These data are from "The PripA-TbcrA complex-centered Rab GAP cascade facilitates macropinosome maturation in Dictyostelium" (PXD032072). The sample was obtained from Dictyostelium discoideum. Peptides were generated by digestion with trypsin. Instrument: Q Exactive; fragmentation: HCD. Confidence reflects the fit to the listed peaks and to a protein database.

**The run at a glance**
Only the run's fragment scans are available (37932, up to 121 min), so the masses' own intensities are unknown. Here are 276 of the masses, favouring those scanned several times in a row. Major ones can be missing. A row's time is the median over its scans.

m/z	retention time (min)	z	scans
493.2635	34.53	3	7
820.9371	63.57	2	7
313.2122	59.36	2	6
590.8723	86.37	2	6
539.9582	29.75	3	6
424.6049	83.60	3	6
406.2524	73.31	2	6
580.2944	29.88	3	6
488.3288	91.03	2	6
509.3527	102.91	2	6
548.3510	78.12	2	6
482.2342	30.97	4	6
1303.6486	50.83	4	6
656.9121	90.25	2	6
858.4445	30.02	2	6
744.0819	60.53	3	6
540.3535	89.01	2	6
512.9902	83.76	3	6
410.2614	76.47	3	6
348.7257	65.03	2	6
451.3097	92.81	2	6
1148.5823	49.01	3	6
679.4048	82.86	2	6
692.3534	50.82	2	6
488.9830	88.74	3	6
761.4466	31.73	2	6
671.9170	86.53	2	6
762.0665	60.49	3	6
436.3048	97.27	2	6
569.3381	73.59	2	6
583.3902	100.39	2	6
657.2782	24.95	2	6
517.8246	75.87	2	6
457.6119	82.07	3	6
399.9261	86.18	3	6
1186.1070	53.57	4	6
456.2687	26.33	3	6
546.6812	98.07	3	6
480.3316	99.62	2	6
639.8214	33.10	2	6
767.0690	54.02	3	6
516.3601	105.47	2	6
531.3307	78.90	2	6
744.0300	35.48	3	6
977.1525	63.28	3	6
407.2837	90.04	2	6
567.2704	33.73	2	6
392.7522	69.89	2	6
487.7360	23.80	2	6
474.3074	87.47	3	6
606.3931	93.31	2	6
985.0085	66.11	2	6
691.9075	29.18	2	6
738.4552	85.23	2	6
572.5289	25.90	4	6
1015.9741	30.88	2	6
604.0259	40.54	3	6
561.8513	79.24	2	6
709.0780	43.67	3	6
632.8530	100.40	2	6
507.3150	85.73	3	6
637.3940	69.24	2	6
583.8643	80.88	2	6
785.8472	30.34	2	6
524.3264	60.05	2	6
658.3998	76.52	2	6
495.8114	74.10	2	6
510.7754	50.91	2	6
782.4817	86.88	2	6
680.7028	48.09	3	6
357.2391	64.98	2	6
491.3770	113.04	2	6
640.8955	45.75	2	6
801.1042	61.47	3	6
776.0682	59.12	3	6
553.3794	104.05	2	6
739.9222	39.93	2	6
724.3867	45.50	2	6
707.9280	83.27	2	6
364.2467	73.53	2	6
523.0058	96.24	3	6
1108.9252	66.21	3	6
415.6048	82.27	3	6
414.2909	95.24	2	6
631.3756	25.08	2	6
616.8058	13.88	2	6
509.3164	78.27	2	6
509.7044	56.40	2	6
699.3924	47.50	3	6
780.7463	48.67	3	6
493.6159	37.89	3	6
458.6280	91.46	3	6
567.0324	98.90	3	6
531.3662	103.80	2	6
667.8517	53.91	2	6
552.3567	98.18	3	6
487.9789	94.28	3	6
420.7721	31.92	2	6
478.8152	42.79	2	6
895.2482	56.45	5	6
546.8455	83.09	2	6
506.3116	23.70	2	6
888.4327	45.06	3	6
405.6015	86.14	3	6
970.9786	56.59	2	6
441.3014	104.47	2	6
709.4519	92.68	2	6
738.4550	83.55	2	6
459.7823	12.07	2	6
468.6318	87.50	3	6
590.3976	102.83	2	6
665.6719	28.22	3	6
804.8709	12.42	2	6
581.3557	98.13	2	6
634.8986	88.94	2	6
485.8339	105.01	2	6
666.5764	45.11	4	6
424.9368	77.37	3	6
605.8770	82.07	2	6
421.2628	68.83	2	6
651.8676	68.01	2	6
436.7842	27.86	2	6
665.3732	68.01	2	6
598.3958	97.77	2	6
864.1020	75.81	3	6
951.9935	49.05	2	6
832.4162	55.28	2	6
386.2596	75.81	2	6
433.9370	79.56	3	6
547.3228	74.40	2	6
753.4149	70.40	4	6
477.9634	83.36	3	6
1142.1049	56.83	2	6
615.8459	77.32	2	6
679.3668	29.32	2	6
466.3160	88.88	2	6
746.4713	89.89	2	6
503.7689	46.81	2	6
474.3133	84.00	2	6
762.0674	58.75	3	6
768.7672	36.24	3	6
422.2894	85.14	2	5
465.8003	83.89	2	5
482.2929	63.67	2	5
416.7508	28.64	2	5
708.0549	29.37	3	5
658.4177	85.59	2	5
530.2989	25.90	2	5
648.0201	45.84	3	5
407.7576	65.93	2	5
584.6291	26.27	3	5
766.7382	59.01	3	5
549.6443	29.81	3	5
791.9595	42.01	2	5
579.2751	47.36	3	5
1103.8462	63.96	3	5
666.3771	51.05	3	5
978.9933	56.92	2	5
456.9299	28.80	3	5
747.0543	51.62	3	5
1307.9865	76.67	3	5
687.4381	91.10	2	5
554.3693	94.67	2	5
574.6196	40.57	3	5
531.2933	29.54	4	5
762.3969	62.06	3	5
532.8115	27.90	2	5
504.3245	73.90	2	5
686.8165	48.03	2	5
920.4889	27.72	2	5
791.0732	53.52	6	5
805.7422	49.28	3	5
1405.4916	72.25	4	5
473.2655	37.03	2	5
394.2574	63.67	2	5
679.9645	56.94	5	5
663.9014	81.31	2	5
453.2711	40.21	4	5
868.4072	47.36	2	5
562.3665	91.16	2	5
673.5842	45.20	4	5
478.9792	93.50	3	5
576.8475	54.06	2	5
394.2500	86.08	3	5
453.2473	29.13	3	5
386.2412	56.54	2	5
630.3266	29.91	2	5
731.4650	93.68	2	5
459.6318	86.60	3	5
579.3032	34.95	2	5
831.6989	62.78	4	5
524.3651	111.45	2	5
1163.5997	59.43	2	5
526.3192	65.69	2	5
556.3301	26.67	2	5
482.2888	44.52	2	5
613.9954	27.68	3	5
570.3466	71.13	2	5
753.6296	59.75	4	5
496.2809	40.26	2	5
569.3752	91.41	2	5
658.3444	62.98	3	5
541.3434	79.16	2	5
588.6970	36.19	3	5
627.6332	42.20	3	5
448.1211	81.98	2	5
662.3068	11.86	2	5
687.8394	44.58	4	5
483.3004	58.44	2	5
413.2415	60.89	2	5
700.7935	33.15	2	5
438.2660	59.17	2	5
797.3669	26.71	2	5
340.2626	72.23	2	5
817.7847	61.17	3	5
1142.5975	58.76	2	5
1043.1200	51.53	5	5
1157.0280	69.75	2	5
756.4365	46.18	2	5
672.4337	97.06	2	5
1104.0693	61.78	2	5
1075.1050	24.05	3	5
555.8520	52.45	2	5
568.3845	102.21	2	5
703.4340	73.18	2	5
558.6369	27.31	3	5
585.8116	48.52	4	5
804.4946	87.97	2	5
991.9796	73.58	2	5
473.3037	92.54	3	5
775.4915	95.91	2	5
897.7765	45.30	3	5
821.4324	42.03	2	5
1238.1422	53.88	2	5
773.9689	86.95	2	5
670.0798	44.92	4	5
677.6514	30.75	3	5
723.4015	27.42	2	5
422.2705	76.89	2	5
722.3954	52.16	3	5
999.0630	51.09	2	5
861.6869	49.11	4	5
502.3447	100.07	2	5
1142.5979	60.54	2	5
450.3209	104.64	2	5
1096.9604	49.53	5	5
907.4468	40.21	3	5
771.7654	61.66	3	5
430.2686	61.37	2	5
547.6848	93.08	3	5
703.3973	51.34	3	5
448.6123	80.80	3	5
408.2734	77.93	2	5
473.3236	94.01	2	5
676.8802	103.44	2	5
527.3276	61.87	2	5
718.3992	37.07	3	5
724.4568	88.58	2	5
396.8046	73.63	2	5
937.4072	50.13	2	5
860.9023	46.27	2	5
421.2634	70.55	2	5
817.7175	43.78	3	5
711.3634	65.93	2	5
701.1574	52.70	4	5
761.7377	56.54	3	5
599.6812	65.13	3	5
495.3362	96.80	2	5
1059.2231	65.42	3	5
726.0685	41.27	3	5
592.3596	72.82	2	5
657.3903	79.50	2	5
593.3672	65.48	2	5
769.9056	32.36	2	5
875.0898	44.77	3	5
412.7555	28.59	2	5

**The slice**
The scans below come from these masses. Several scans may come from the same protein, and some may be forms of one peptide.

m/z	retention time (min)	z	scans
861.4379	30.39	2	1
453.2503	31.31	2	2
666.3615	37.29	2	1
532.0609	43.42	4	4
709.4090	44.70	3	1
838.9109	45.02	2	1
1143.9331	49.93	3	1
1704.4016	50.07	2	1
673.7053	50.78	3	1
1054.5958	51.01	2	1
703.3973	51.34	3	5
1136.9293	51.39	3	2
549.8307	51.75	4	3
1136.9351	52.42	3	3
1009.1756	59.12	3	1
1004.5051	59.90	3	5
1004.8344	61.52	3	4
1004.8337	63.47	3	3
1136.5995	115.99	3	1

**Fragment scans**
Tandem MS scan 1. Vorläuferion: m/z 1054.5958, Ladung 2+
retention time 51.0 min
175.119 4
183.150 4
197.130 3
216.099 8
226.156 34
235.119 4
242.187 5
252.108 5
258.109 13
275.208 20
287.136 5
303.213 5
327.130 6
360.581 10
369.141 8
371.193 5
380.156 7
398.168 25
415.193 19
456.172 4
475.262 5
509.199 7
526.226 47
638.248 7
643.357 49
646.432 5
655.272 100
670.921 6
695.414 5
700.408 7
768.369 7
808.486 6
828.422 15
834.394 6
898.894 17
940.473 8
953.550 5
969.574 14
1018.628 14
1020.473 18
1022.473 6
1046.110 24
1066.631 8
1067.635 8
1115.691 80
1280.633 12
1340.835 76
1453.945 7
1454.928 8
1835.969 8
Candidate sequences:
  [Gln->pyro-Glu]-QASQQELPKPPILSGYLKK 0.99
Annotation:
  275.208 y2 +KK
  695.414 y6
  808.486 y7 +L
  1018.628 y9 +PI
  1115.691 y10 +P
  1340.835 y12 +PK
  670.921 y12^2
  398.168 b4
  526.226 b5 +Q
  655.272 b6 +E
  380.156 b4-H2O
  509.199 b5-NH3
  638.248 b6-NH3
  216.099 int(SQ)
  226.156 int(PK)
  258.109 int(QE)
  287.136 int(ASQ)
  371.193 int(QEL)
  415.193 int(ASQQ)
  646.432 int(PKPPIL)
Likely co-fragmented peptide: IKELESSRPVETFPHEFLWTEEVNSR, charge 3, m/z 1053.87; its peaks: y1 175.119, b2 242.187, y4 475.262, y7 834.394, y8 1020.473, y10 1280.633

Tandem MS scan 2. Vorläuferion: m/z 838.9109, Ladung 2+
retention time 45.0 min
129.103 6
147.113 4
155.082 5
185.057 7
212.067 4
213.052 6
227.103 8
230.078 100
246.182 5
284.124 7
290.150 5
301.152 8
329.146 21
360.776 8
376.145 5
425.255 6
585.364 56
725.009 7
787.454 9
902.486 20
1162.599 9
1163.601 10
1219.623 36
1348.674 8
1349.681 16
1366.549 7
Candidate sequences:
  DNVEGPYDTTPEIVK 0.99
Annotation:
  147.113 y1 +K
  246.182 y2 +V
  585.364 y5 +PEI
  787.454 y7 +TT
  902.486 y8 +D
  1162.599 y10 +PY
  1219.623 y11 +G
  1348.674 y12 +E
  230.078 b2 +DN
  329.146 b3 +V
  129.103 y1-H2O
  212.067 b2-H2O
  213.052 b2-NH3
  301.152 a3
  155.082 int(GP)
  227.103 int(PE)
  284.124 int(EGP)
  1163.601 y10 13C

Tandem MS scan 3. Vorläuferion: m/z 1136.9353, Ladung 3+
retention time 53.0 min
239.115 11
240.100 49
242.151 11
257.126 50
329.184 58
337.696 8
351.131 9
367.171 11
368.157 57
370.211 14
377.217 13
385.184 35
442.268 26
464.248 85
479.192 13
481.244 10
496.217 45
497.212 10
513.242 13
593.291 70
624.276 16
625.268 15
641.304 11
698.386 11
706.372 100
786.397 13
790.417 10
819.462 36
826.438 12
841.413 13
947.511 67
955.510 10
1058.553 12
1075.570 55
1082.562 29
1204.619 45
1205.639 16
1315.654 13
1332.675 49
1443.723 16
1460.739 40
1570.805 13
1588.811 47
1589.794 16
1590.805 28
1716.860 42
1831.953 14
Candidate sequences:
  SLQIQQQQQQQQLLQQQQQ[Deamidated]QQILESTTR 0.95
Annotation:
  377.217 y3 +TTR
  464.248 y4 +S
  593.291 y5 +E
  706.372 y6 +L
  819.462 y7 +I
  947.511 y8 +Q
  1075.570 y9 +Q
  1204.619 y10 +Q[Deamidated]
  1332.675 y11 +Q
  1460.739 y12 +Q
  1588.811 y13 +Q
  1716.860 y14 +Q
  329.184 b3 +SLQ
  442.268 b4 +I
  698.386 b6 +QQ
  826.438 b7 +Q
  1082.562 b9 +QQ
  1058.553 y9-NH3
  1315.654 y11-NH3
  1443.723 y12-NH3
  1570.805 y13-H2O
  786.397 y13-NH3^2
  242.151 int(LQ)
  257.126 int(QQ)
  370.211 int(QIQ)
  385.184 int(QQQ)
  513.242 int(QQQQ)

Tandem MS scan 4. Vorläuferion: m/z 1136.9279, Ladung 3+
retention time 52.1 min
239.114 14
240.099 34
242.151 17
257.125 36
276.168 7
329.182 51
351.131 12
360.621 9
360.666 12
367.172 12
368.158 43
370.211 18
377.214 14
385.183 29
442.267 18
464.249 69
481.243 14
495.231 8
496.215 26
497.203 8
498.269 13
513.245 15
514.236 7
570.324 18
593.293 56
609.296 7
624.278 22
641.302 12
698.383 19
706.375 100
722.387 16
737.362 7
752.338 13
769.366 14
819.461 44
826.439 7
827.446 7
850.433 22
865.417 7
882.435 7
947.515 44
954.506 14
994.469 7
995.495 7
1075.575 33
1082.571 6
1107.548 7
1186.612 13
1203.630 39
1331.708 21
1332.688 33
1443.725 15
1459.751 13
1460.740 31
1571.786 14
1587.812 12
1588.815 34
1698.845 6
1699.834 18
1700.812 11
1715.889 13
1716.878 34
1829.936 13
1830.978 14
Candidate sequences:
  SLQIQQQQQQQQLLQQQQ[Deamidated]QQQILESTTR 0.40
  SLQIQQQQQQQQLLQQQ[Deamidated]QQQQILESTTR 0.25
  SLQIQQQQQQQQLLQ[Deamidated]QQQQQQILESTTR 0.15
  SLQIQQQQQQQQLLQQ[Deamidated]QQQQQILESTTR 0.15
Annotation under the best match:
  276.168 y2 +TR
  377.214 y3 +T
  464.249 y4 +S
  593.293 y5 +E
  706.375 y6 +L
  819.461 y7 +I
  947.515 y8 +Q
  1075.575 y9 +Q
  1203.630 y10 +Q
  1332.688 y11 +Q[Deamidated]
  1460.740 y12 +Q
  1588.815 y13 +Q
  1716.878 y14 +Q
  1829.936 y15 +L
  329.182 b3 +SLQ
  442.267 b4 +I
  570.324 b5 +Q
  698.383 b6 +Q
  826.439 b7 +Q
  954.506 b8 +Q
  1082.571 b9 +Q
  1186.612 y10-NH3
  1443.725 y12-NH3
  1571.786 y13-NH3
  1698.845 y14-H2O
  1699.834 y14-NH3
  242.151 int(LQ)
  257.125 int(QQ)
  370.211 int(QIQ)
  385.183 int(QQQ)
  498.269 int(QIQQ)
  513.245 int(QQQQ)

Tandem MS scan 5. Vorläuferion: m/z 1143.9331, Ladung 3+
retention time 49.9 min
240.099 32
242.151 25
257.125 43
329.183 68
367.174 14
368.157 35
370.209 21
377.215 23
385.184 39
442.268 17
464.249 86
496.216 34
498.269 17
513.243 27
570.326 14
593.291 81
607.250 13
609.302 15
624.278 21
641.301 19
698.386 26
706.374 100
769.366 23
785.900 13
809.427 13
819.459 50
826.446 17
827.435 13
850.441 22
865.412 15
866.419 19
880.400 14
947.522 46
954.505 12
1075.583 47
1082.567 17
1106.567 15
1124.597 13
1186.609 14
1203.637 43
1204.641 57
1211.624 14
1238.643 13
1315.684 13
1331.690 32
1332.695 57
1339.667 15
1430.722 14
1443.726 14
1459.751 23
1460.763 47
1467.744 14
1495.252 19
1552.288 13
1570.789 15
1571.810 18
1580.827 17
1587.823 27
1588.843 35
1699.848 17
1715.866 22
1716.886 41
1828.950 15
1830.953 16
Candidate sequences: no confident match

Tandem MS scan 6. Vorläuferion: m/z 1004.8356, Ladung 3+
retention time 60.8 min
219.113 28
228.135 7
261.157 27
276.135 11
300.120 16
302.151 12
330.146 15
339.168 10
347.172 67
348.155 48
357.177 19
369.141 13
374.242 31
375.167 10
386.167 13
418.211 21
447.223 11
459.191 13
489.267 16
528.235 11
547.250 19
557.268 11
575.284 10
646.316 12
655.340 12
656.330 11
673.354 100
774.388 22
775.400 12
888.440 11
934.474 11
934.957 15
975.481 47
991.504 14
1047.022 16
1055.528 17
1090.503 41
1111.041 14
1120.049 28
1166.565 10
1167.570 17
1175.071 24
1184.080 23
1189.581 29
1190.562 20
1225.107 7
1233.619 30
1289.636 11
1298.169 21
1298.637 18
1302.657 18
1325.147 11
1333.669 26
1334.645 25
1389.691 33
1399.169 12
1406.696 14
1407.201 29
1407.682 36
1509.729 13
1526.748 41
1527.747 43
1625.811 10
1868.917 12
Candidate sequences:
  AQFAEVQEQLN[Deamidated]QVHSLVDSNTPSDLNK 0.85
  AQFAEVQEQLNQ[Deamidated]VHSLVDSNTPSDLNK 0.10
Annotation under the best match:
  261.157 y2 +NK
  374.242 y3 +L
  489.267 y4 +D
  673.354 y6 +PS
  888.440 y8 +NT
  975.481 y9 +S
  1090.503 y10 +D
  1189.581 y11 +V
  1302.657 y12 +L
  1389.691 y13 +S
  1526.748 y14 +H
  1625.811 y15 +V
  1868.917 y17 +N[Deamidated]Q
  934.957 y17^2
  991.504 y18^2 +L
  1055.528 y19^2 +Q
  1184.080 y21^2 +QE
  1233.619 y22^2 +V
  1333.669 y24^2 +AE
  1407.201 y25^2 +F
  347.172 b3 +AQF
  418.211 b4 +A
  547.250 b5 +E
  646.316 b6 +V
  774.388 b7 +Q
  1120.049 b20^2
  655.340 y6-H2O
  656.330 y6-NH3
  1509.729 y14-NH3
  1047.022 y19-NH3^2
  1175.071 y21-H2O^2
  1225.107 y22-NH3^2
  1289.636 y23-NH3^2
  1325.147 y24-NH3^2
  330.146 b3-NH3
  1111.041 b20-H2O^2
  219.113 int(FA)
  228.135 int(VQ)
  276.135 int(QF)
  300.120 int(PSD)
  339.168 int(EVQ-H2O)
  348.155 int(FAE)
  357.177 int(EVQ)
  386.167 int(QEQ)
  447.223 int(FAEV)
  1527.747 y14 13C

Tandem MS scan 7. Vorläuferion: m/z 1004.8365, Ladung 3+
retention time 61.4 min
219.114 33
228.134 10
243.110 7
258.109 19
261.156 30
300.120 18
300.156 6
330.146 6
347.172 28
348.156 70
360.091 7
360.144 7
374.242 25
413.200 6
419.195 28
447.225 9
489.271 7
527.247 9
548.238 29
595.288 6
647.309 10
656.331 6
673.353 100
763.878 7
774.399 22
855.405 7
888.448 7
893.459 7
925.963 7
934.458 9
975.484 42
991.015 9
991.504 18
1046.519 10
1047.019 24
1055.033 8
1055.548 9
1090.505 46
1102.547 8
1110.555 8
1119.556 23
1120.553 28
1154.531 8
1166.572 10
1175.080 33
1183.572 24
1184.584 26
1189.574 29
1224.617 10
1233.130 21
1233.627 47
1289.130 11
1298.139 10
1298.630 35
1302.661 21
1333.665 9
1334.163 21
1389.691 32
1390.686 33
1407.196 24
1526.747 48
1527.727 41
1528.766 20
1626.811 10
Same precursor as scan 6. A modification may sit on another residue here, which would move the fragments between the two sites. The peaks in common include that scan's y6, y8, y9, y10, y11, y12, y13 and y14.
Candidate sequences:
  AQ[Deamidated]FAEVQEQLNQVHSLVDSNTPSDLNK 0.90
Annotation:
  261.156 y2 +NK
  374.242 y3 +L
  489.271 y4 +D
  673.353 y6 +PS
  774.399 y7 +T
  888.448 y8 +N
  975.484 y9 +S
  1090.505 y10 +D
  1189.574 y11 +V
  595.288 y11^2
  1302.661 y12 +L
  1389.691 y13 +S
  1526.747 y14 +H
  763.878 y14^2
  934.458 y17^2 +NQV
  991.015 y18^2 +L
  1055.033 y19^2 +Q
  1119.556 y20^2 +E
  1183.572 y21^2 +Q
  1233.130 y22^2 +V
  348.156 b3 +AQ[Deamidated]F
  419.195 b4 +A
  548.238 b5 +E
  647.309 b6 +V
  656.331 y6-NH3
  925.963 y17-NH3^2
  1046.519 y19-NH3^2
  1110.555 y20-H2O^2
  1175.080 y21-NH3^2
  1224.617 y22-NH3^2
  1289.130 y23-NH3^2
  330.146 b3-H2O
  219.114 int(FA)
  228.134 int(VQ)
  243.110 int(NQ)
  258.109 int(QE)
  300.120 int(PSD)
  300.156 int(AEV)
  447.225 int(FAEV)
  527.247 int(PSDLN)
  1047.019 y19-NH3^2 13C
  1233.627 y22^2 13C
  1390.686 y13 13C

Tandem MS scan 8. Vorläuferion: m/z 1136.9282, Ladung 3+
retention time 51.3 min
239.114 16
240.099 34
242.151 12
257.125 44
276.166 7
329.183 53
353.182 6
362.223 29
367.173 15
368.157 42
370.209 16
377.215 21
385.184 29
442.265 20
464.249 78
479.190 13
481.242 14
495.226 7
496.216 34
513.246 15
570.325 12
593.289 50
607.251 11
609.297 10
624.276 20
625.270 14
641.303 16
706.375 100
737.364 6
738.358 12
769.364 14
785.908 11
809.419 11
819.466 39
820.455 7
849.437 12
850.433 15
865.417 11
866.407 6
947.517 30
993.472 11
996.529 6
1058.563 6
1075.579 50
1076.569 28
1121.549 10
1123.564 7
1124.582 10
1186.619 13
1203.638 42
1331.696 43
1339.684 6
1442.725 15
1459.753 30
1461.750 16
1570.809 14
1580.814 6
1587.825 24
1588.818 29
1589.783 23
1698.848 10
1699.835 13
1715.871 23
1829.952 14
Candidate sequences:
  SLQIQQQ[Deamidated]QQQQQLLQQQQQQQILESTTR 0.20
  SLQIQQQQQQQ[Deamidated]QLLQQQQQQQILESTTR 0.15
  SLQIQQQQQ[Deamidated]QQQLLQQQQQQQILESTTR 0.15
  SLQIQQQQ[Deamidated]QQQQLLQQQQQQQILESTTR 0.15
Annotation under the best match:
  276.166 y2 +TR
  377.215 y3 +T
  464.249 y4 +S
  593.289 y5 +E
  706.375 y6 +L
  819.466 y7 +I
  947.517 y8 +Q
  1075.579 y9 +Q
  1203.638 y10 +Q
  1331.696 y11 +Q
  1459.753 y12 +Q
  1587.825 y13 +Q
  1715.871 y14 +Q
  329.183 b3 +SLQ
  442.265 b4 +I
  570.325 b5 +Q
  1580.814 b13
  1058.563 y9-NH3
  1186.619 y10-NH3
  1442.725 y12-NH3
  785.908 y13-NH3^2
  1698.848 y14-NH3
  849.437 y14-H2O^2
  809.419 b7-H2O
  242.151 int(LQ)
  257.125 int(QQ)
  370.209 int(QIQ)
  385.184 int(QQQ)
  513.246 int(QQQQ)
  1588.818 y13 13C

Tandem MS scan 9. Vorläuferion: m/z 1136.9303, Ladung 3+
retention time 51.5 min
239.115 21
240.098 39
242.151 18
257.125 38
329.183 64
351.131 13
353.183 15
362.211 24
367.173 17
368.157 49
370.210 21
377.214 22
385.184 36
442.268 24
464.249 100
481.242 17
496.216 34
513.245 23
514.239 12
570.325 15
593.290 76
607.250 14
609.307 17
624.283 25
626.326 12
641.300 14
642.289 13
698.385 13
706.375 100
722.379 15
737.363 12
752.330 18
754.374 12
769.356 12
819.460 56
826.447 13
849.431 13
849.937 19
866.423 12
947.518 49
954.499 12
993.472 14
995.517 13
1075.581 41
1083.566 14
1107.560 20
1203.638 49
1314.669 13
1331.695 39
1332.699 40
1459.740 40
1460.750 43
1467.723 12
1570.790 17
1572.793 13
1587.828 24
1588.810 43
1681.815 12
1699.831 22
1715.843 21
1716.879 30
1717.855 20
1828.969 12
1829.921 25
Candidate sequences:
  SLQIQQQQQQQQLLQQQ[Deamidated]QQQQILESTTR 0.20
  SLQIQQQQQQQQ[Deamidated]LLQQQQQQQILESTTR 0.15
  SLQIQQQQQQ[Deamidated]QQLLQQQQQQQILESTTR 0.15
  SLQIQQQQQQQ[Deamidated]QLLQQQQQQQILESTTR 0.15
Annotation under the best match:
  377.214 y3 +TTR
  464.249 y4 +S
  593.290 y5 +E
  706.375 y6 +L
  819.460 y7 +I
  947.518 y8 +Q
  1075.581 y9 +Q
  1203.638 y10 +Q
  1331.695 y11 +Q
  1460.750 y12 +Q[Deamidated]
  1588.810 y13 +Q
  1716.879 y14 +Q
  1829.921 y15 +L
  329.183 b3 +SLQ
  442.268 b4 +I
  570.325 b5 +Q
  698.385 b6 +Q
  826.447 b7 +Q
  954.499 b8 +Q
  1314.669 y11-NH3
  1570.790 y13-H2O
  1699.831 y14-NH3
  849.937 y14-H2O^2
  242.151 int(LQ)
  257.125 int(QQ)
  370.210 int(QIQ)
  385.184 int(QQQ)
  513.245 int(QQQQ)
  1332.699 y11 13C

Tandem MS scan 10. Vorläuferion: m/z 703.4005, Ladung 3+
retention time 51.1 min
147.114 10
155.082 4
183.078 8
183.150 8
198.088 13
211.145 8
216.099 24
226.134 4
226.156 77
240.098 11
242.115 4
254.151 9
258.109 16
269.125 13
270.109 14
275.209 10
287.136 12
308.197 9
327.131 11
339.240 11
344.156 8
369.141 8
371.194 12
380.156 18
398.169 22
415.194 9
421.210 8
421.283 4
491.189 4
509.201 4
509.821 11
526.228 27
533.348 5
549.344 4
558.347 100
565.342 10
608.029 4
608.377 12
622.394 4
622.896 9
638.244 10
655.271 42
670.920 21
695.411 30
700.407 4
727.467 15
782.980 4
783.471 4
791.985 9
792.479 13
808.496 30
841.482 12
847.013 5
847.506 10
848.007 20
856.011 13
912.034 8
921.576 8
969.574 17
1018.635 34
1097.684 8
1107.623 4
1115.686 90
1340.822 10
Same neutral mass as scan 1, at another charge and at about the same time. Recurring here: that scan's b5, b6, y2, y6, y7, y9, y10 and y12^2.
Candidate sequences:
  [Gln->pyro-Glu]-QASQQELPKPPILSGYLKK 0.99
Annotation:
  147.114 y1 +K
  275.209 y2 +K
  608.377 y5 +GYL
  695.411 y6 +S
  808.496 y7 +L
  921.576 y8 +I
  1018.635 y9 +P
  509.821 y9^2
  1115.686 y10 +P
  558.347 y10^2
  622.394 y11^2 +K
  670.920 y12^2 +P
  727.467 y13^2 +L
  791.985 y14^2 +E
  856.011 y15^2 +Q
  183.078 b2 +[Gln->pyro-Glu]-QA
  270.109 b3 +S
  398.169 b4 +Q
  526.228 b5 +Q
  655.271 b6 +E
  533.348 y4-H2O
  1097.684 y10-H2O
  549.344 y10-H2O^2
  782.980 y14-H2O^2
  783.471 y14-NH3^2
  847.013 y15-H2O^2
  847.506 y15-NH3^2
  380.156 b4-H2O
  509.201 b5-NH3
  638.244 b6-NH3
  155.082 a2
  242.115 a3
  183.150 int(LP-CO)
  198.088 int(SQ-H2O)
  211.145 int(LP)
  216.099 int(SQ)
  226.156 int(PK)
  240.098 int(QE-H2O)
  258.109 int(QE)
  269.125 int(ASQ-H2O)
  287.136 int(ASQ)
  308.197 int(PPI)
  339.240 int(LPK)
  344.156 int(SQQ)
  371.194 int(QEL)
  415.194 int(ASQQ)
  421.210 int(LSGY)
  421.283 int(PPIL)
  848.007 y15-NH3^2 13C

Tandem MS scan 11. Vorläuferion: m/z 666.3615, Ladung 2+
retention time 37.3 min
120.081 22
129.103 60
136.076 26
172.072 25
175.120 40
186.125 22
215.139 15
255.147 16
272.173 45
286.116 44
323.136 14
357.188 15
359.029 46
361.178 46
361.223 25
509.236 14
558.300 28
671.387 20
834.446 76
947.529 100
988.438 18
Candidate sequences:
  GNNVLYISAQPR 0.99
Annotation:
  175.120 y1 +R
  272.173 y2 +P
  558.300 y5 +SAQ
  671.387 y6 +I
  834.446 y7 +Y
  947.529 y8 +L
  172.072 b2 +GN
  286.116 b3 +N
  255.147 y2-NH3
  136.076 imm(Y)

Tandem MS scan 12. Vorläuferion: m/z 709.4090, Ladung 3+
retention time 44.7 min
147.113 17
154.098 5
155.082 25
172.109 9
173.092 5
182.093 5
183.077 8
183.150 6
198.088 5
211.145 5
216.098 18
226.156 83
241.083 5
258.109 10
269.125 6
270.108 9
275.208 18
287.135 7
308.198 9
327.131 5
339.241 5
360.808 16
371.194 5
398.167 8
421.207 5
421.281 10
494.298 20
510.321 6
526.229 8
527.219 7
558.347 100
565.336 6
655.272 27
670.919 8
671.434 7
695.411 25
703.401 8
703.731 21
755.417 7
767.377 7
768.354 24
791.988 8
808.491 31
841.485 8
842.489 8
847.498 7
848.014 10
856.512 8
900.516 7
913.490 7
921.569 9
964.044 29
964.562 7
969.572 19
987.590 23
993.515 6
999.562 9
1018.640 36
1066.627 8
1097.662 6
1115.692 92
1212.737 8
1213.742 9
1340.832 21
Against scan 10, the neutral mass is about 18.03 Da heavier. Shared peaks include scan 10's y6, y7, y8, y9, y10, y10^2, y12^2 and y14^2.
Candidate sequences:
  QASQQ[Deamidated]ELPKPPILSGYLKK 0.80
  QASQQELPKPPILSGYLKK picked at isotope +1 0.10
  QASQ[Deamidated]QELPKPPILSGYLKK 0.05
Annotation under the best match:
  147.113 y1 +K
  275.208 y2 +K
  695.411 y6
  808.491 y7 +L
  921.569 y8 +I
  1018.640 y9 +P
  1115.692 y10 +P
  558.347 y10^2
  1340.832 y12 +PK
  670.919 y12^2
  791.988 y14^2 +EL
  856.512 y15^2 +Q[Deamidated]
  964.044 y17^2 +SQ
  999.562 y18^2 +A
  287.135 b3 +QAS
  1097.662 y10-H2O
  847.498 y15-H2O^2
  182.093 b2-H2O
  183.077 b2-NH3
  269.125 b3-H2O
  270.108 b3-NH3
  398.167 b4-NH3
  526.229 b5-H2O
  527.219 b5-NH3
  655.272 b6-H2O
  768.354 b7-H2O
  993.515 b9-H2O
  172.109 a2
  703.401 precursor-H2O^3
  703.731 precursor-NH3^3
  183.150 int(LP-CO)
  198.088 int(SQ-H2O)
  211.145 int(LP)
  216.098 int(SQ)
  226.156 int(PK)
  258.109 int(QQ[Deamidated])
  308.198 int(PPI)
  339.241 int(LPK)
  421.207 int(LSGY)
  421.281 int(PPIL)
  565.336 int(PPILSG)

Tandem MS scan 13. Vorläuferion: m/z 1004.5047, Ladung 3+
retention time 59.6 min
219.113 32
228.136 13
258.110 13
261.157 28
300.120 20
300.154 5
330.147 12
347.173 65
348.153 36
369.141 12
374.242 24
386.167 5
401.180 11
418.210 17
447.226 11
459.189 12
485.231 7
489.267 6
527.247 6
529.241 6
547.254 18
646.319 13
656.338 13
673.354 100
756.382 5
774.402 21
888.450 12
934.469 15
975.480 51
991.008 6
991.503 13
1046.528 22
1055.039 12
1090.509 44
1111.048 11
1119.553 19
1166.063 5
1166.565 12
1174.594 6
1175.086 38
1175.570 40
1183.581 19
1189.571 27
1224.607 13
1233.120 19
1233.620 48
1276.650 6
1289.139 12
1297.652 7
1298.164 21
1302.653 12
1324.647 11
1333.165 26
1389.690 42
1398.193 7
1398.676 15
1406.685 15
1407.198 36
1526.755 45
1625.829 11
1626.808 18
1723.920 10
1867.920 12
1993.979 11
Relative to scan 6, this peptide measures about 0.99 Da lighter. Recurring here: scan 6's y8, y9, y10, y11, y12, y13, y14 and y15. Moved by the same mass, divided by the ion's charge: that scan's b20^2 to 1119.553, y17 to 1867.920, y17^2 to 934.469, y18^2 to 991.008, y19^2 to 1055.039.
Candidate sequences:
  AQFAEVQEQLNQVHSLVDSNTPSDLNK 0.99
Annotation:
  261.157 y2 +NK
  374.242 y3 +L
  489.267 y4 +D
  673.354 y6 +PS
  774.402 y7 +T
  888.450 y8 +N
  975.480 y9 +S
  1090.509 y10 +D
  1189.571 y11 +V
  1302.653 y12 +L
  1389.690 y13 +S
  1526.755 y14 +H
  1625.829 y15 +V
  1867.920 y17 +NQ
  934.469 y17^2
  991.008 y18^2 +L
  1055.039 y19^2 +Q
  1183.581 y21^2 +QE
  1233.120 y22^2 +V
  1297.652 y23^2 +E
  1333.165 y24^2 +A
  1406.685 y25^2 +F
  347.173 b3 +AQF
  418.210 b4 +A
  547.254 b5 +E
  646.319 b6 +V
  1119.553 b20^2
  656.338 y6-NH3
  1046.528 y19-NH3^2
  1174.594 y21-H2O^2
  1175.086 y21-NH3^2
  1224.607 y22-NH3^2
  1289.139 y23-NH3^2
  1324.647 y24-NH3^2
  1398.193 y25-NH3^2
  330.147 b3-NH3
  401.180 b4-NH3
  529.241 b5-H2O
  756.382 b7-H2O
  1111.048 b20-NH3^2
  219.113 int(FA)
  228.136 int(VQ)
  258.110 int(QE)
  300.120 int(PSD)
  300.154 int(AEV)
  386.167 int(QEQ)
  447.226 int(FAEV)
  527.247 int(PSDLN)
  1233.620 y22^2 13C
  1407.198 y25^2 13C

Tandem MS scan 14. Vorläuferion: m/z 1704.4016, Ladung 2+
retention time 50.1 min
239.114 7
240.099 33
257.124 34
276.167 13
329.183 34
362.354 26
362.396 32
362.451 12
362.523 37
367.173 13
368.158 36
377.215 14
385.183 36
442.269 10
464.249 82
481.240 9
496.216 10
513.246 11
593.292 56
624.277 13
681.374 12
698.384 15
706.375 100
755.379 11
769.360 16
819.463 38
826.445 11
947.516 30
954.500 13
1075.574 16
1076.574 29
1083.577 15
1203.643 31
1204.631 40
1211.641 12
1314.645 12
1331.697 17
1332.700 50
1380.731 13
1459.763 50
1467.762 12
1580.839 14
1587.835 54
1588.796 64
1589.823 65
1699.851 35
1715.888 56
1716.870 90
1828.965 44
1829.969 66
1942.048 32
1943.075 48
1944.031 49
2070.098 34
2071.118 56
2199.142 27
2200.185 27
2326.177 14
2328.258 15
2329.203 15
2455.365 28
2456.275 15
Against scan 3, the neutral mass is about 1.00 Da lighter. Recurring here: scan 3's b7, y3, y4, y5, y6, y7, y8 and y9. Moved by the same mass: scan 3's y10 to 1203.643, y11 to 1331.697, y12 to 1459.763, y13 to 1587.835, y14 to 1715.888.
Candidate sequences:
  SLQIQQQQQQQQLLQQQQQQQILESTTR 0.99
Annotation:
  276.167 y2 +TR
  377.215 y3 +T
  464.249 y4 +S
  593.292 y5 +E
  706.375 y6 +L
  819.463 y7 +I
  947.516 y8 +Q
  1075.574 y9 +Q
  1203.643 y10 +Q
  1331.697 y11 +Q
  1459.763 y12 +Q
  1587.835 y13 +Q
  1715.888 y14 +Q
  1828.965 y15 +L
  1942.048 y16 +L
  2070.098 y17 +Q
  2326.177 y19 +QQ
  329.183 b3 +SLQ
  442.269 b4 +I
  698.384 b6 +QQ
  826.445 b7 +Q
  954.500 b8 +Q
  1314.645 y11-NH3
  257.124 int(QQ)
  385.183 int(QQQ)
  513.246 int(QQQQ)
  1829.969 y15 13C
  2071.118 y17 13C

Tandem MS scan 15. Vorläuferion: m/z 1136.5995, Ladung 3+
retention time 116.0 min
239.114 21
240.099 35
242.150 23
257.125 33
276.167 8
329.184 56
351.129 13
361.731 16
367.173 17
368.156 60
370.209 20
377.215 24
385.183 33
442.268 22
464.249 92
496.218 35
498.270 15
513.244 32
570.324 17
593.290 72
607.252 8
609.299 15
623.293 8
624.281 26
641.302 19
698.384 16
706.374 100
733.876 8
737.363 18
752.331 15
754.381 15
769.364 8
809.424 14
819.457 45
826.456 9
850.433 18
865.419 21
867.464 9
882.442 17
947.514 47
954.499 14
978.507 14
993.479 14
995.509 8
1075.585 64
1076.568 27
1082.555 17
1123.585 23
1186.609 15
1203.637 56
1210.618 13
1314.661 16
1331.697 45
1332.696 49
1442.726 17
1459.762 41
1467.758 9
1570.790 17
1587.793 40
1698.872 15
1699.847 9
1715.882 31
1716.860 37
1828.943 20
The same neutral mass as scan 14, at another charge, but 66 min later. Recurring here: scan 14's y7, y8, y9, y10, y11, y12, y14 and y15.
Candidate sequences:
  SLQIQQQQQQQQLLQQQQQQQILESTTR 0.99
Annotation:
  276.167 y2 +TR
  377.215 y3 +T
  464.249 y4 +S
  593.290 y5 +E
  706.374 y6 +L
  819.457 y7 +I
  947.514 y8 +Q
  1075.585 y9 +Q
  1203.637 y10 +Q
  1331.697 y11 +Q
  1459.762 y12 +Q
  1587.793 y13 +Q
  1715.882 y14 +Q
  1828.943 y15 +L
  329.184 b3 +SLQ
  442.268 b4 +I
  570.324 b5 +Q
  698.384 b6 +Q
  826.456 b7 +Q
  954.499 b8 +Q
  1082.555 b9 +Q
  1210.618 b10 +Q
  1186.609 y10-NH3
  1314.661 y11-NH3
  1442.726 y12-NH3
  1570.790 y13-NH3
  809.424 b7-NH3
  242.150 int(LQ)
  257.125 int(QQ)
  370.209 int(QIQ)
  385.183 int(QQQ)
  498.270 int(QIQQ)
  513.244 int(QQQQ)
  1332.696 y11 13C

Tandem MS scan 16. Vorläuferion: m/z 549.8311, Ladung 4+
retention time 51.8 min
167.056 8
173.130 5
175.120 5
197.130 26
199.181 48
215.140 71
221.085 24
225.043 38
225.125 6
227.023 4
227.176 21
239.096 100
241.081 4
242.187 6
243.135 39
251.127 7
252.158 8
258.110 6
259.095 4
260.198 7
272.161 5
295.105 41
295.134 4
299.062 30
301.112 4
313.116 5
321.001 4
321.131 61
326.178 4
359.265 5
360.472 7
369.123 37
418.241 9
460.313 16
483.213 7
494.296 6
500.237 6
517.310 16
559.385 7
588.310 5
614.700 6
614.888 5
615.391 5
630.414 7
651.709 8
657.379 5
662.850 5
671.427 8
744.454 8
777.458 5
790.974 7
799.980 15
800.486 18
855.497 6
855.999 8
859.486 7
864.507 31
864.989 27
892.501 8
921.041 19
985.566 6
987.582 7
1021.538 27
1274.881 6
Candidate sequences:
  ILELEEQLKLKDNAVTVIK 0.99
Annotation:
  260.198 y2 +IK
  359.265 y3 +V
  460.313 y4 +T
  559.385 y5 +V
  630.414 y6 +A
  744.454 y7 +N
  859.486 y8 +D
  987.582 y9 +K
  494.296 y9^2
  614.888 y11^2 +KL
  671.427 y12^2 +L
  799.980 y14^2 +EQ
  864.507 y15^2 +E
  921.041 y16^2 +L
  985.566 y17^2 +E
  657.379 y17^3
  227.176 b2 +IL
  242.187 y2-H2O
  790.974 y14-H2O^2
  855.497 y15-H2O^2
  855.999 y15-NH3^2
  199.181 a2
  272.161 int(AVT)
  301.112 int(DNA)
  500.237 int(LEEQ)
  615.391 y11^2 13C
  800.486 y14^2 13C

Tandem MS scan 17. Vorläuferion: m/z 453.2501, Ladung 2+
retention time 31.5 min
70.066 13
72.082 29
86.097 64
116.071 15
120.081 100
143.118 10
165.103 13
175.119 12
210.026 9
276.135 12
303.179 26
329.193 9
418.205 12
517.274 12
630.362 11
Candidate sequences:
  FQLVDGAR 0.95
Annotation:
  175.119 y1 +R
  303.179 y3 +GA
  418.205 y4 +D
  517.274 y5 +V
  630.362 y6 +L
  276.135 b2 +FQ
  72.082 imm(V)
  86.097 imm(L/I)
  120.081 imm(F)

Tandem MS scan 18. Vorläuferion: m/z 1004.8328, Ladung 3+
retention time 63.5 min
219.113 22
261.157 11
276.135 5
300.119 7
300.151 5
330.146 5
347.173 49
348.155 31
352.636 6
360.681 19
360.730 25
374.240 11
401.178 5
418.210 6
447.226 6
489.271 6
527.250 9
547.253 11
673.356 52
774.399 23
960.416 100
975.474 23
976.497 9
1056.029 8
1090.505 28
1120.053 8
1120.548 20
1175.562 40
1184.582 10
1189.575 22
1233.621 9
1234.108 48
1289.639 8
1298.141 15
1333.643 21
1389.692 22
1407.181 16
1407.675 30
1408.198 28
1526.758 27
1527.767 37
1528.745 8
The same precursor as scan 6, but 3 min later. Shared peaks include that scan's y9, y10, y11, y13, y14, y22^2, y24^2 and y25^2.
Candidate sequences:
  AQFAEVQEQLN[Deamidated]QVHSLVDSNTPSDLNK 0.65
  AQFAEVQEQ[Deamidated]LNQVHSLVDSNTPSDLNK 0.15
  AQFAEVQEQLNQ[Deamidated]VHSLVDSNTPSDLNK 0.15
Annotation under the best match:
  261.157 y2 +NK
  374.240 y3 +L
  489.271 y4 +D
  673.356 y6 +PS
  774.399 y7 +T
  975.474 y9 +SN
  1090.505 y10 +D
  1189.575 y11 +V
  1389.692 y13 +SL
  1526.758 y14 +H
  1233.621 y22^2
  1298.141 y23^2 +E
  1333.643 y24^2 +A
  1407.181 y25^2 +F
  347.173 b3 +AQF
  418.210 b4 +A
  547.253 b5 +E
  1120.053 b20^2
  1175.562 y21-NH3^2
  1289.639 y23-NH3^2
  330.146 b3-NH3
  401.178 b4-NH3
  219.113 int(FA)
  276.135 int(QF)
  300.119 int(PSD)
  348.155 int(FAE)
  447.226 int(FAEV)
  527.250 int(PSDLN)
  1120.548 b20^2 13C
  1407.675 y25^2 13C
  1527.767 y14 13C

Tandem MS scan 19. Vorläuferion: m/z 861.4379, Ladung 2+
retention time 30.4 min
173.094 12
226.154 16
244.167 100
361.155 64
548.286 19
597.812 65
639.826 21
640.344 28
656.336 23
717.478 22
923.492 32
Candidate sequences:
  EAPIHYSNISHIDPK picked at isotope +1 0.30
  EAPIHYSN[Deamidated]ISHIDPK 0.30
Annotation under the best match:
  244.167 y2 +PK
  923.492 y8
  548.286 b5
  226.154 y2-H2O
  173.094 a2

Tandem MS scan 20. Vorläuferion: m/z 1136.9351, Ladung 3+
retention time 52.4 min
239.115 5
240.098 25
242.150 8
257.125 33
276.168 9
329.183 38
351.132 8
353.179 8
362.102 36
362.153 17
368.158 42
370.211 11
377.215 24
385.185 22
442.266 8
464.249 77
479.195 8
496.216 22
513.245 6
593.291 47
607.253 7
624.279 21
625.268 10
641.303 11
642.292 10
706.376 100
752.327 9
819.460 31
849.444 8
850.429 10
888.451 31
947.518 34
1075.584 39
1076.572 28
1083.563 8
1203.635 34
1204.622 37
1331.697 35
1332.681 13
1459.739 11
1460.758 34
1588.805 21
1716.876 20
Candidate sequences:
  SLQIQQQQQQQQLLQQQQQ[Deamidated]QQILESTTR 0.35
  SLQIQQQQQQQQLLQQQ[Deamidated]QQQQILESTTR 0.20
  SLQIQQQQQQQQLLQQQQ[Deamidated]QQQILESTTR 0.15
  SLQIQQQQQQQQLLQQQQQQ[Deamidated]QILESTTR 0.15
Annotation under the best match:
  276.168 y2 +TR
  377.215 y3 +T
  464.249 y4 +S
  593.291 y5 +E
  706.376 y6 +L
  819.460 y7 +I
  947.518 y8 +Q
  1075.584 y9 +Q
  1204.622 y10 +Q[Deamidated]
  1332.681 y11 +Q
  1460.758 y12 +Q
  1588.805 y13 +Q
  1716.876 y14 +Q
  329.183 b3 +SLQ
  442.266 b4 +I
  850.429 y14-NH3^2
  242.150 int(LQ)
  257.125 int(QQ)
  370.211 int(QIQ)
  385.185 int(QQQ)
  513.245 int(QQQQ)

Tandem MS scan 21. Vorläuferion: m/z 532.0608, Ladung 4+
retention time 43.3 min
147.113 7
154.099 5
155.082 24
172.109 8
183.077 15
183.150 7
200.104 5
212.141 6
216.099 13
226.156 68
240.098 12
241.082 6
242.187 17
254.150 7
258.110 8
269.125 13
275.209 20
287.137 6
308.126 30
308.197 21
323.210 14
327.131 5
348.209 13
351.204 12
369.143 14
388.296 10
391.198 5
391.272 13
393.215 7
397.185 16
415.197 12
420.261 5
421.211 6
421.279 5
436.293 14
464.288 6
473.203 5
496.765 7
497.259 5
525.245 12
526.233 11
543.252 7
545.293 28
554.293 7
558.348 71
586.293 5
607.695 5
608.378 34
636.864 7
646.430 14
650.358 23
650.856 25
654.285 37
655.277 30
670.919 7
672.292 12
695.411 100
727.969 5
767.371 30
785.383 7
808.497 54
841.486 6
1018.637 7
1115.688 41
Compared with scan 10, this peptide measures about 17.03 Da heavier. Shared peaks include that scan's y2, y5, y6, y7, y9, y10, y10^2 and y12^2. Moved by the same mass: scan 10's b3 to 287.137, b4 to 415.197, b5 to 543.252, b6 to 672.292.
Candidate sequences:
  QASQQELPKPPILSGYLKK 0.99
Annotation:
  147.113 y1 +K
  275.209 y2 +K
  388.296 y3 +L
  608.378 y5 +GY
  695.411 y6 +S
  348.209 y6^2
  808.497 y7 +L
  1018.637 y9 +PI
  1115.688 y10 +P
  558.348 y10^2
  670.919 y12^2 +PK
  200.104 b2 +QA
  287.137 b3 +S
  415.197 b4 +Q
  543.252 b5 +Q
  672.292 b6 +E
  785.383 b7 +L
  554.293 b10^2 +PKP
  183.077 b2-NH3
  269.125 b3-H2O
  397.185 b4-H2O
  525.245 b5-H2O
  526.233 b5-NH3
  654.285 b6-H2O
  655.277 b6-NH3
  767.371 b7-H2O
  496.765 b9-H2O^2
  497.259 b9-NH3^2
  545.293 b10-H2O^2
  650.358 b12-H2O^2
  650.856 b12-NH3^2
  172.109 a2
  216.099 int(SQ)
  226.156 int(PK)
  240.098 int(QE-H2O)
  242.187 int(LK)
  258.110 int(QE)
  308.126 int(SGY)
  308.197 int(PPI)
  323.210 int(PKP)
  420.261 int(PKPP)
  421.211 int(LSGY)
  421.279 int(PPIL)
  436.293 int(LPKP)
  473.203 int(SQQE)
  646.430 int(PKPPIL)

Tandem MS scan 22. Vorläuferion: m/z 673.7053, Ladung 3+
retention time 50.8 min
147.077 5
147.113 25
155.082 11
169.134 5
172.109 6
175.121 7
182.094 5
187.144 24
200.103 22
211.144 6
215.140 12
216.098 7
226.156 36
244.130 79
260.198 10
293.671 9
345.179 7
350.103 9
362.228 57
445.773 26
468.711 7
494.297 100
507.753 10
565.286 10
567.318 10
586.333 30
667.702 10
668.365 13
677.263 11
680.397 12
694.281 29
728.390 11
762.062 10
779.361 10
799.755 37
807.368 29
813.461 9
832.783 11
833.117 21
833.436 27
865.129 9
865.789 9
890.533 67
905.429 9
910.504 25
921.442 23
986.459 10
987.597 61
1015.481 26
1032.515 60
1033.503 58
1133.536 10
Candidate sequences:
  QASQQELPKPPILSGYLK + a sodium ion in place of a proton (+21.982 Da) (site open) 0.90
Annotation:
  147.113 y1 +K
  260.198 y2 +L
  567.318 y5 +SGY
  680.397 y6 +L
  890.533 y8 +PI
  445.773 y8^2
  987.597 y9 +P
  494.297 y9^2
  910.504 y16^2
  200.103 b2 +QA
  694.281 b6
  807.368 b7 +L
  1032.515 b9 +PK
  565.286 b10^2 +P
  182.094 b2-H2O
  1015.481 b9-NH3
  507.753 b9-H2O^2
  172.109 a2
  667.702 precursor-H2O^3
  211.144 int(LP)
  216.098 int(SQ)
  226.156 int(PK)

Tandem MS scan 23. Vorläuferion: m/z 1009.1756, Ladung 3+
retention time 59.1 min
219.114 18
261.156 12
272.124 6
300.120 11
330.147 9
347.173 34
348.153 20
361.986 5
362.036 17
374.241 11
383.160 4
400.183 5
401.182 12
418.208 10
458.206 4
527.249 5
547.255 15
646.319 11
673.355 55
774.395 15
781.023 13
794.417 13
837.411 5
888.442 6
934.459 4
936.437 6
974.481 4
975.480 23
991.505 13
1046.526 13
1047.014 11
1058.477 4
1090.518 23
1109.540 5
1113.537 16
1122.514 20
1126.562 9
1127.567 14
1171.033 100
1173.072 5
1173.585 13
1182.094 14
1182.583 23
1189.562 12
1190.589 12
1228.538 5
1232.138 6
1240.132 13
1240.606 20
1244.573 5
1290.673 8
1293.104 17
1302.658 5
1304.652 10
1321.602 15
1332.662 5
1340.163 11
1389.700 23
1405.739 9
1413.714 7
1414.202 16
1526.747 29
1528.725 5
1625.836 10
Against scan 13, the neutral mass is about 14.01 Da heavier. Shared peaks include that scan's y9, y10, y11, y12, y13, y14, y15 and y17^2. Shifted by that mass, divided by the ion's charge: scan 13's b20^2 to 1126.562, y21^2 to 1190.589, y22^2 to 1240.132, y23^2 to 1304.652, y24^2 to 1340.163.
Candidate sequences:
  AQFAEVQE[Methyl]QLNQVHSLVDSNTPSDLNK 0.85
Annotation:
  261.156 y2 +NK
  374.241 y3 +L
  673.355 y6 +PSD
  774.395 y7 +T
  888.442 y8 +N
  975.480 y9 +S
  1090.518 y10 +D
  1189.562 y11 +V
  1302.658 y12 +L
  1389.700 y13 +S
  1526.747 y14 +H
  1625.836 y15 +V
  934.459 y17^2 +NQ
  1190.589 y21^2
  1240.132 y22^2 +V
  1304.652 y23^2 +E
  1340.163 y24^2 +A
  1413.714 y25^2 +F
  347.173 b3 +AQF
  418.208 b4 +A
  547.255 b5 +E
  646.319 b6 +V
  1126.562 b20^2
  1046.526 y19-NH3^2
  1182.094 y21-NH3^2
  330.147 b3-NH3
  401.182 b4-NH3
  219.114 int(FA)
  272.124 int(QE[Methyl])
  300.120 int(PSD)
  400.183 int(QE[Methyl]Q)
  527.249 int(PSDLN)

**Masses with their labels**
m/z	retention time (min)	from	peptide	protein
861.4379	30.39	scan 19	EAPIHYSNISHIDPK picked at isotope +1 (only a guess)	KOW domain-containing protein (Q55DJ4), if the peptide is right
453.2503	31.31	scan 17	FQLVDGAR	KOW domain-containing protein (Q55DJ4)
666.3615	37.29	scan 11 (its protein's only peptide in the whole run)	GNNVLYISAQPR	lsm6 (rests on one peptide)
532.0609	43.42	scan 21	QASQQELPKPPILSGYLKK	DDB_G0275795
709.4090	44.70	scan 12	QASQQ[Deamidated]ELPKPPILSGYLKK (modification uncertain)	DDB_G0275795
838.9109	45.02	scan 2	DNVEGPYDTTPEIVK	KOW domain-containing protein (Q55DJ4)
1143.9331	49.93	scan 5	unknown	-
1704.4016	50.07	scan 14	SLQIQQQQQQQQLLQQQQQQQILESTTR	DDB_G0275795
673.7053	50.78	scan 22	QASQQELPKPPILSGYLK, carrying a sodium ion in place of a proton (+21.982 Da) at an undetermined site	DDB_G0275795
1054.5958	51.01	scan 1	[Gln->pyro-Glu]-QASQQELPKPPILSGYLKK	DDB_G0275795
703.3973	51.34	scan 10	[Gln->pyro-Glu]-QASQQELPKPPILSGYLKK	DDB_G0275795
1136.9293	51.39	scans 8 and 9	SLQIQQQQQQQQLLQQQ[Deamidated]QQQQILESTTR (only a guess)	DDB_G0275795, if the peptide is right
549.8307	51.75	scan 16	ILELEEQLKLKDNAVTVIK	DDB_G0275795
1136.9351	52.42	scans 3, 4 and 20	SLQIQQQQQQQQLLQQQQQ[Deamidated]QQILESTTR	DDB_G0275795
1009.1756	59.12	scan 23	AQFAEVQE[Methyl]QLNQVHSLVDSNTPSDLNK	DDB_G0275795
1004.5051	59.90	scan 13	AQFAEVQEQLNQVHSLVDSNTPSDLNK	DDB_G0275795
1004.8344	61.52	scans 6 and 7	AQ[Deamidated]FAEVQEQLNQVHSLVDSNTPSDLNK	DDB_G0275795
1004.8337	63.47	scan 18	AQFAEVQEQLN[Deamidated]QVHSLVDSNTPSDLNK (site uncertain)	DDB_G0275795
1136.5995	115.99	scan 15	SLQIQQQQQQQQLLQQQQQQQILESTTR	DDB_G0275795

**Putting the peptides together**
- Scans 1, 3, 4, 6, 7, 10, 12, 13, 14, 15, 16, 18, 20, 21, 22 and 23: 5 peptides of PH domain-containing protein DDB_G0275795 (DDB_G0275795, Q1ZXL0). These scans cover residues 6-32, 85-112, 115-133 and 604-622 of its 808 residues. Scans 8 and 9 may belong here too.
- Scans 2 and 17: 2 peptides of KOW domain-containing protein (DDB_G0269640, Q55DJ4). These scans cover residues 100-107 and 133-147 of its 164 residues. Scan 19 may belong here too.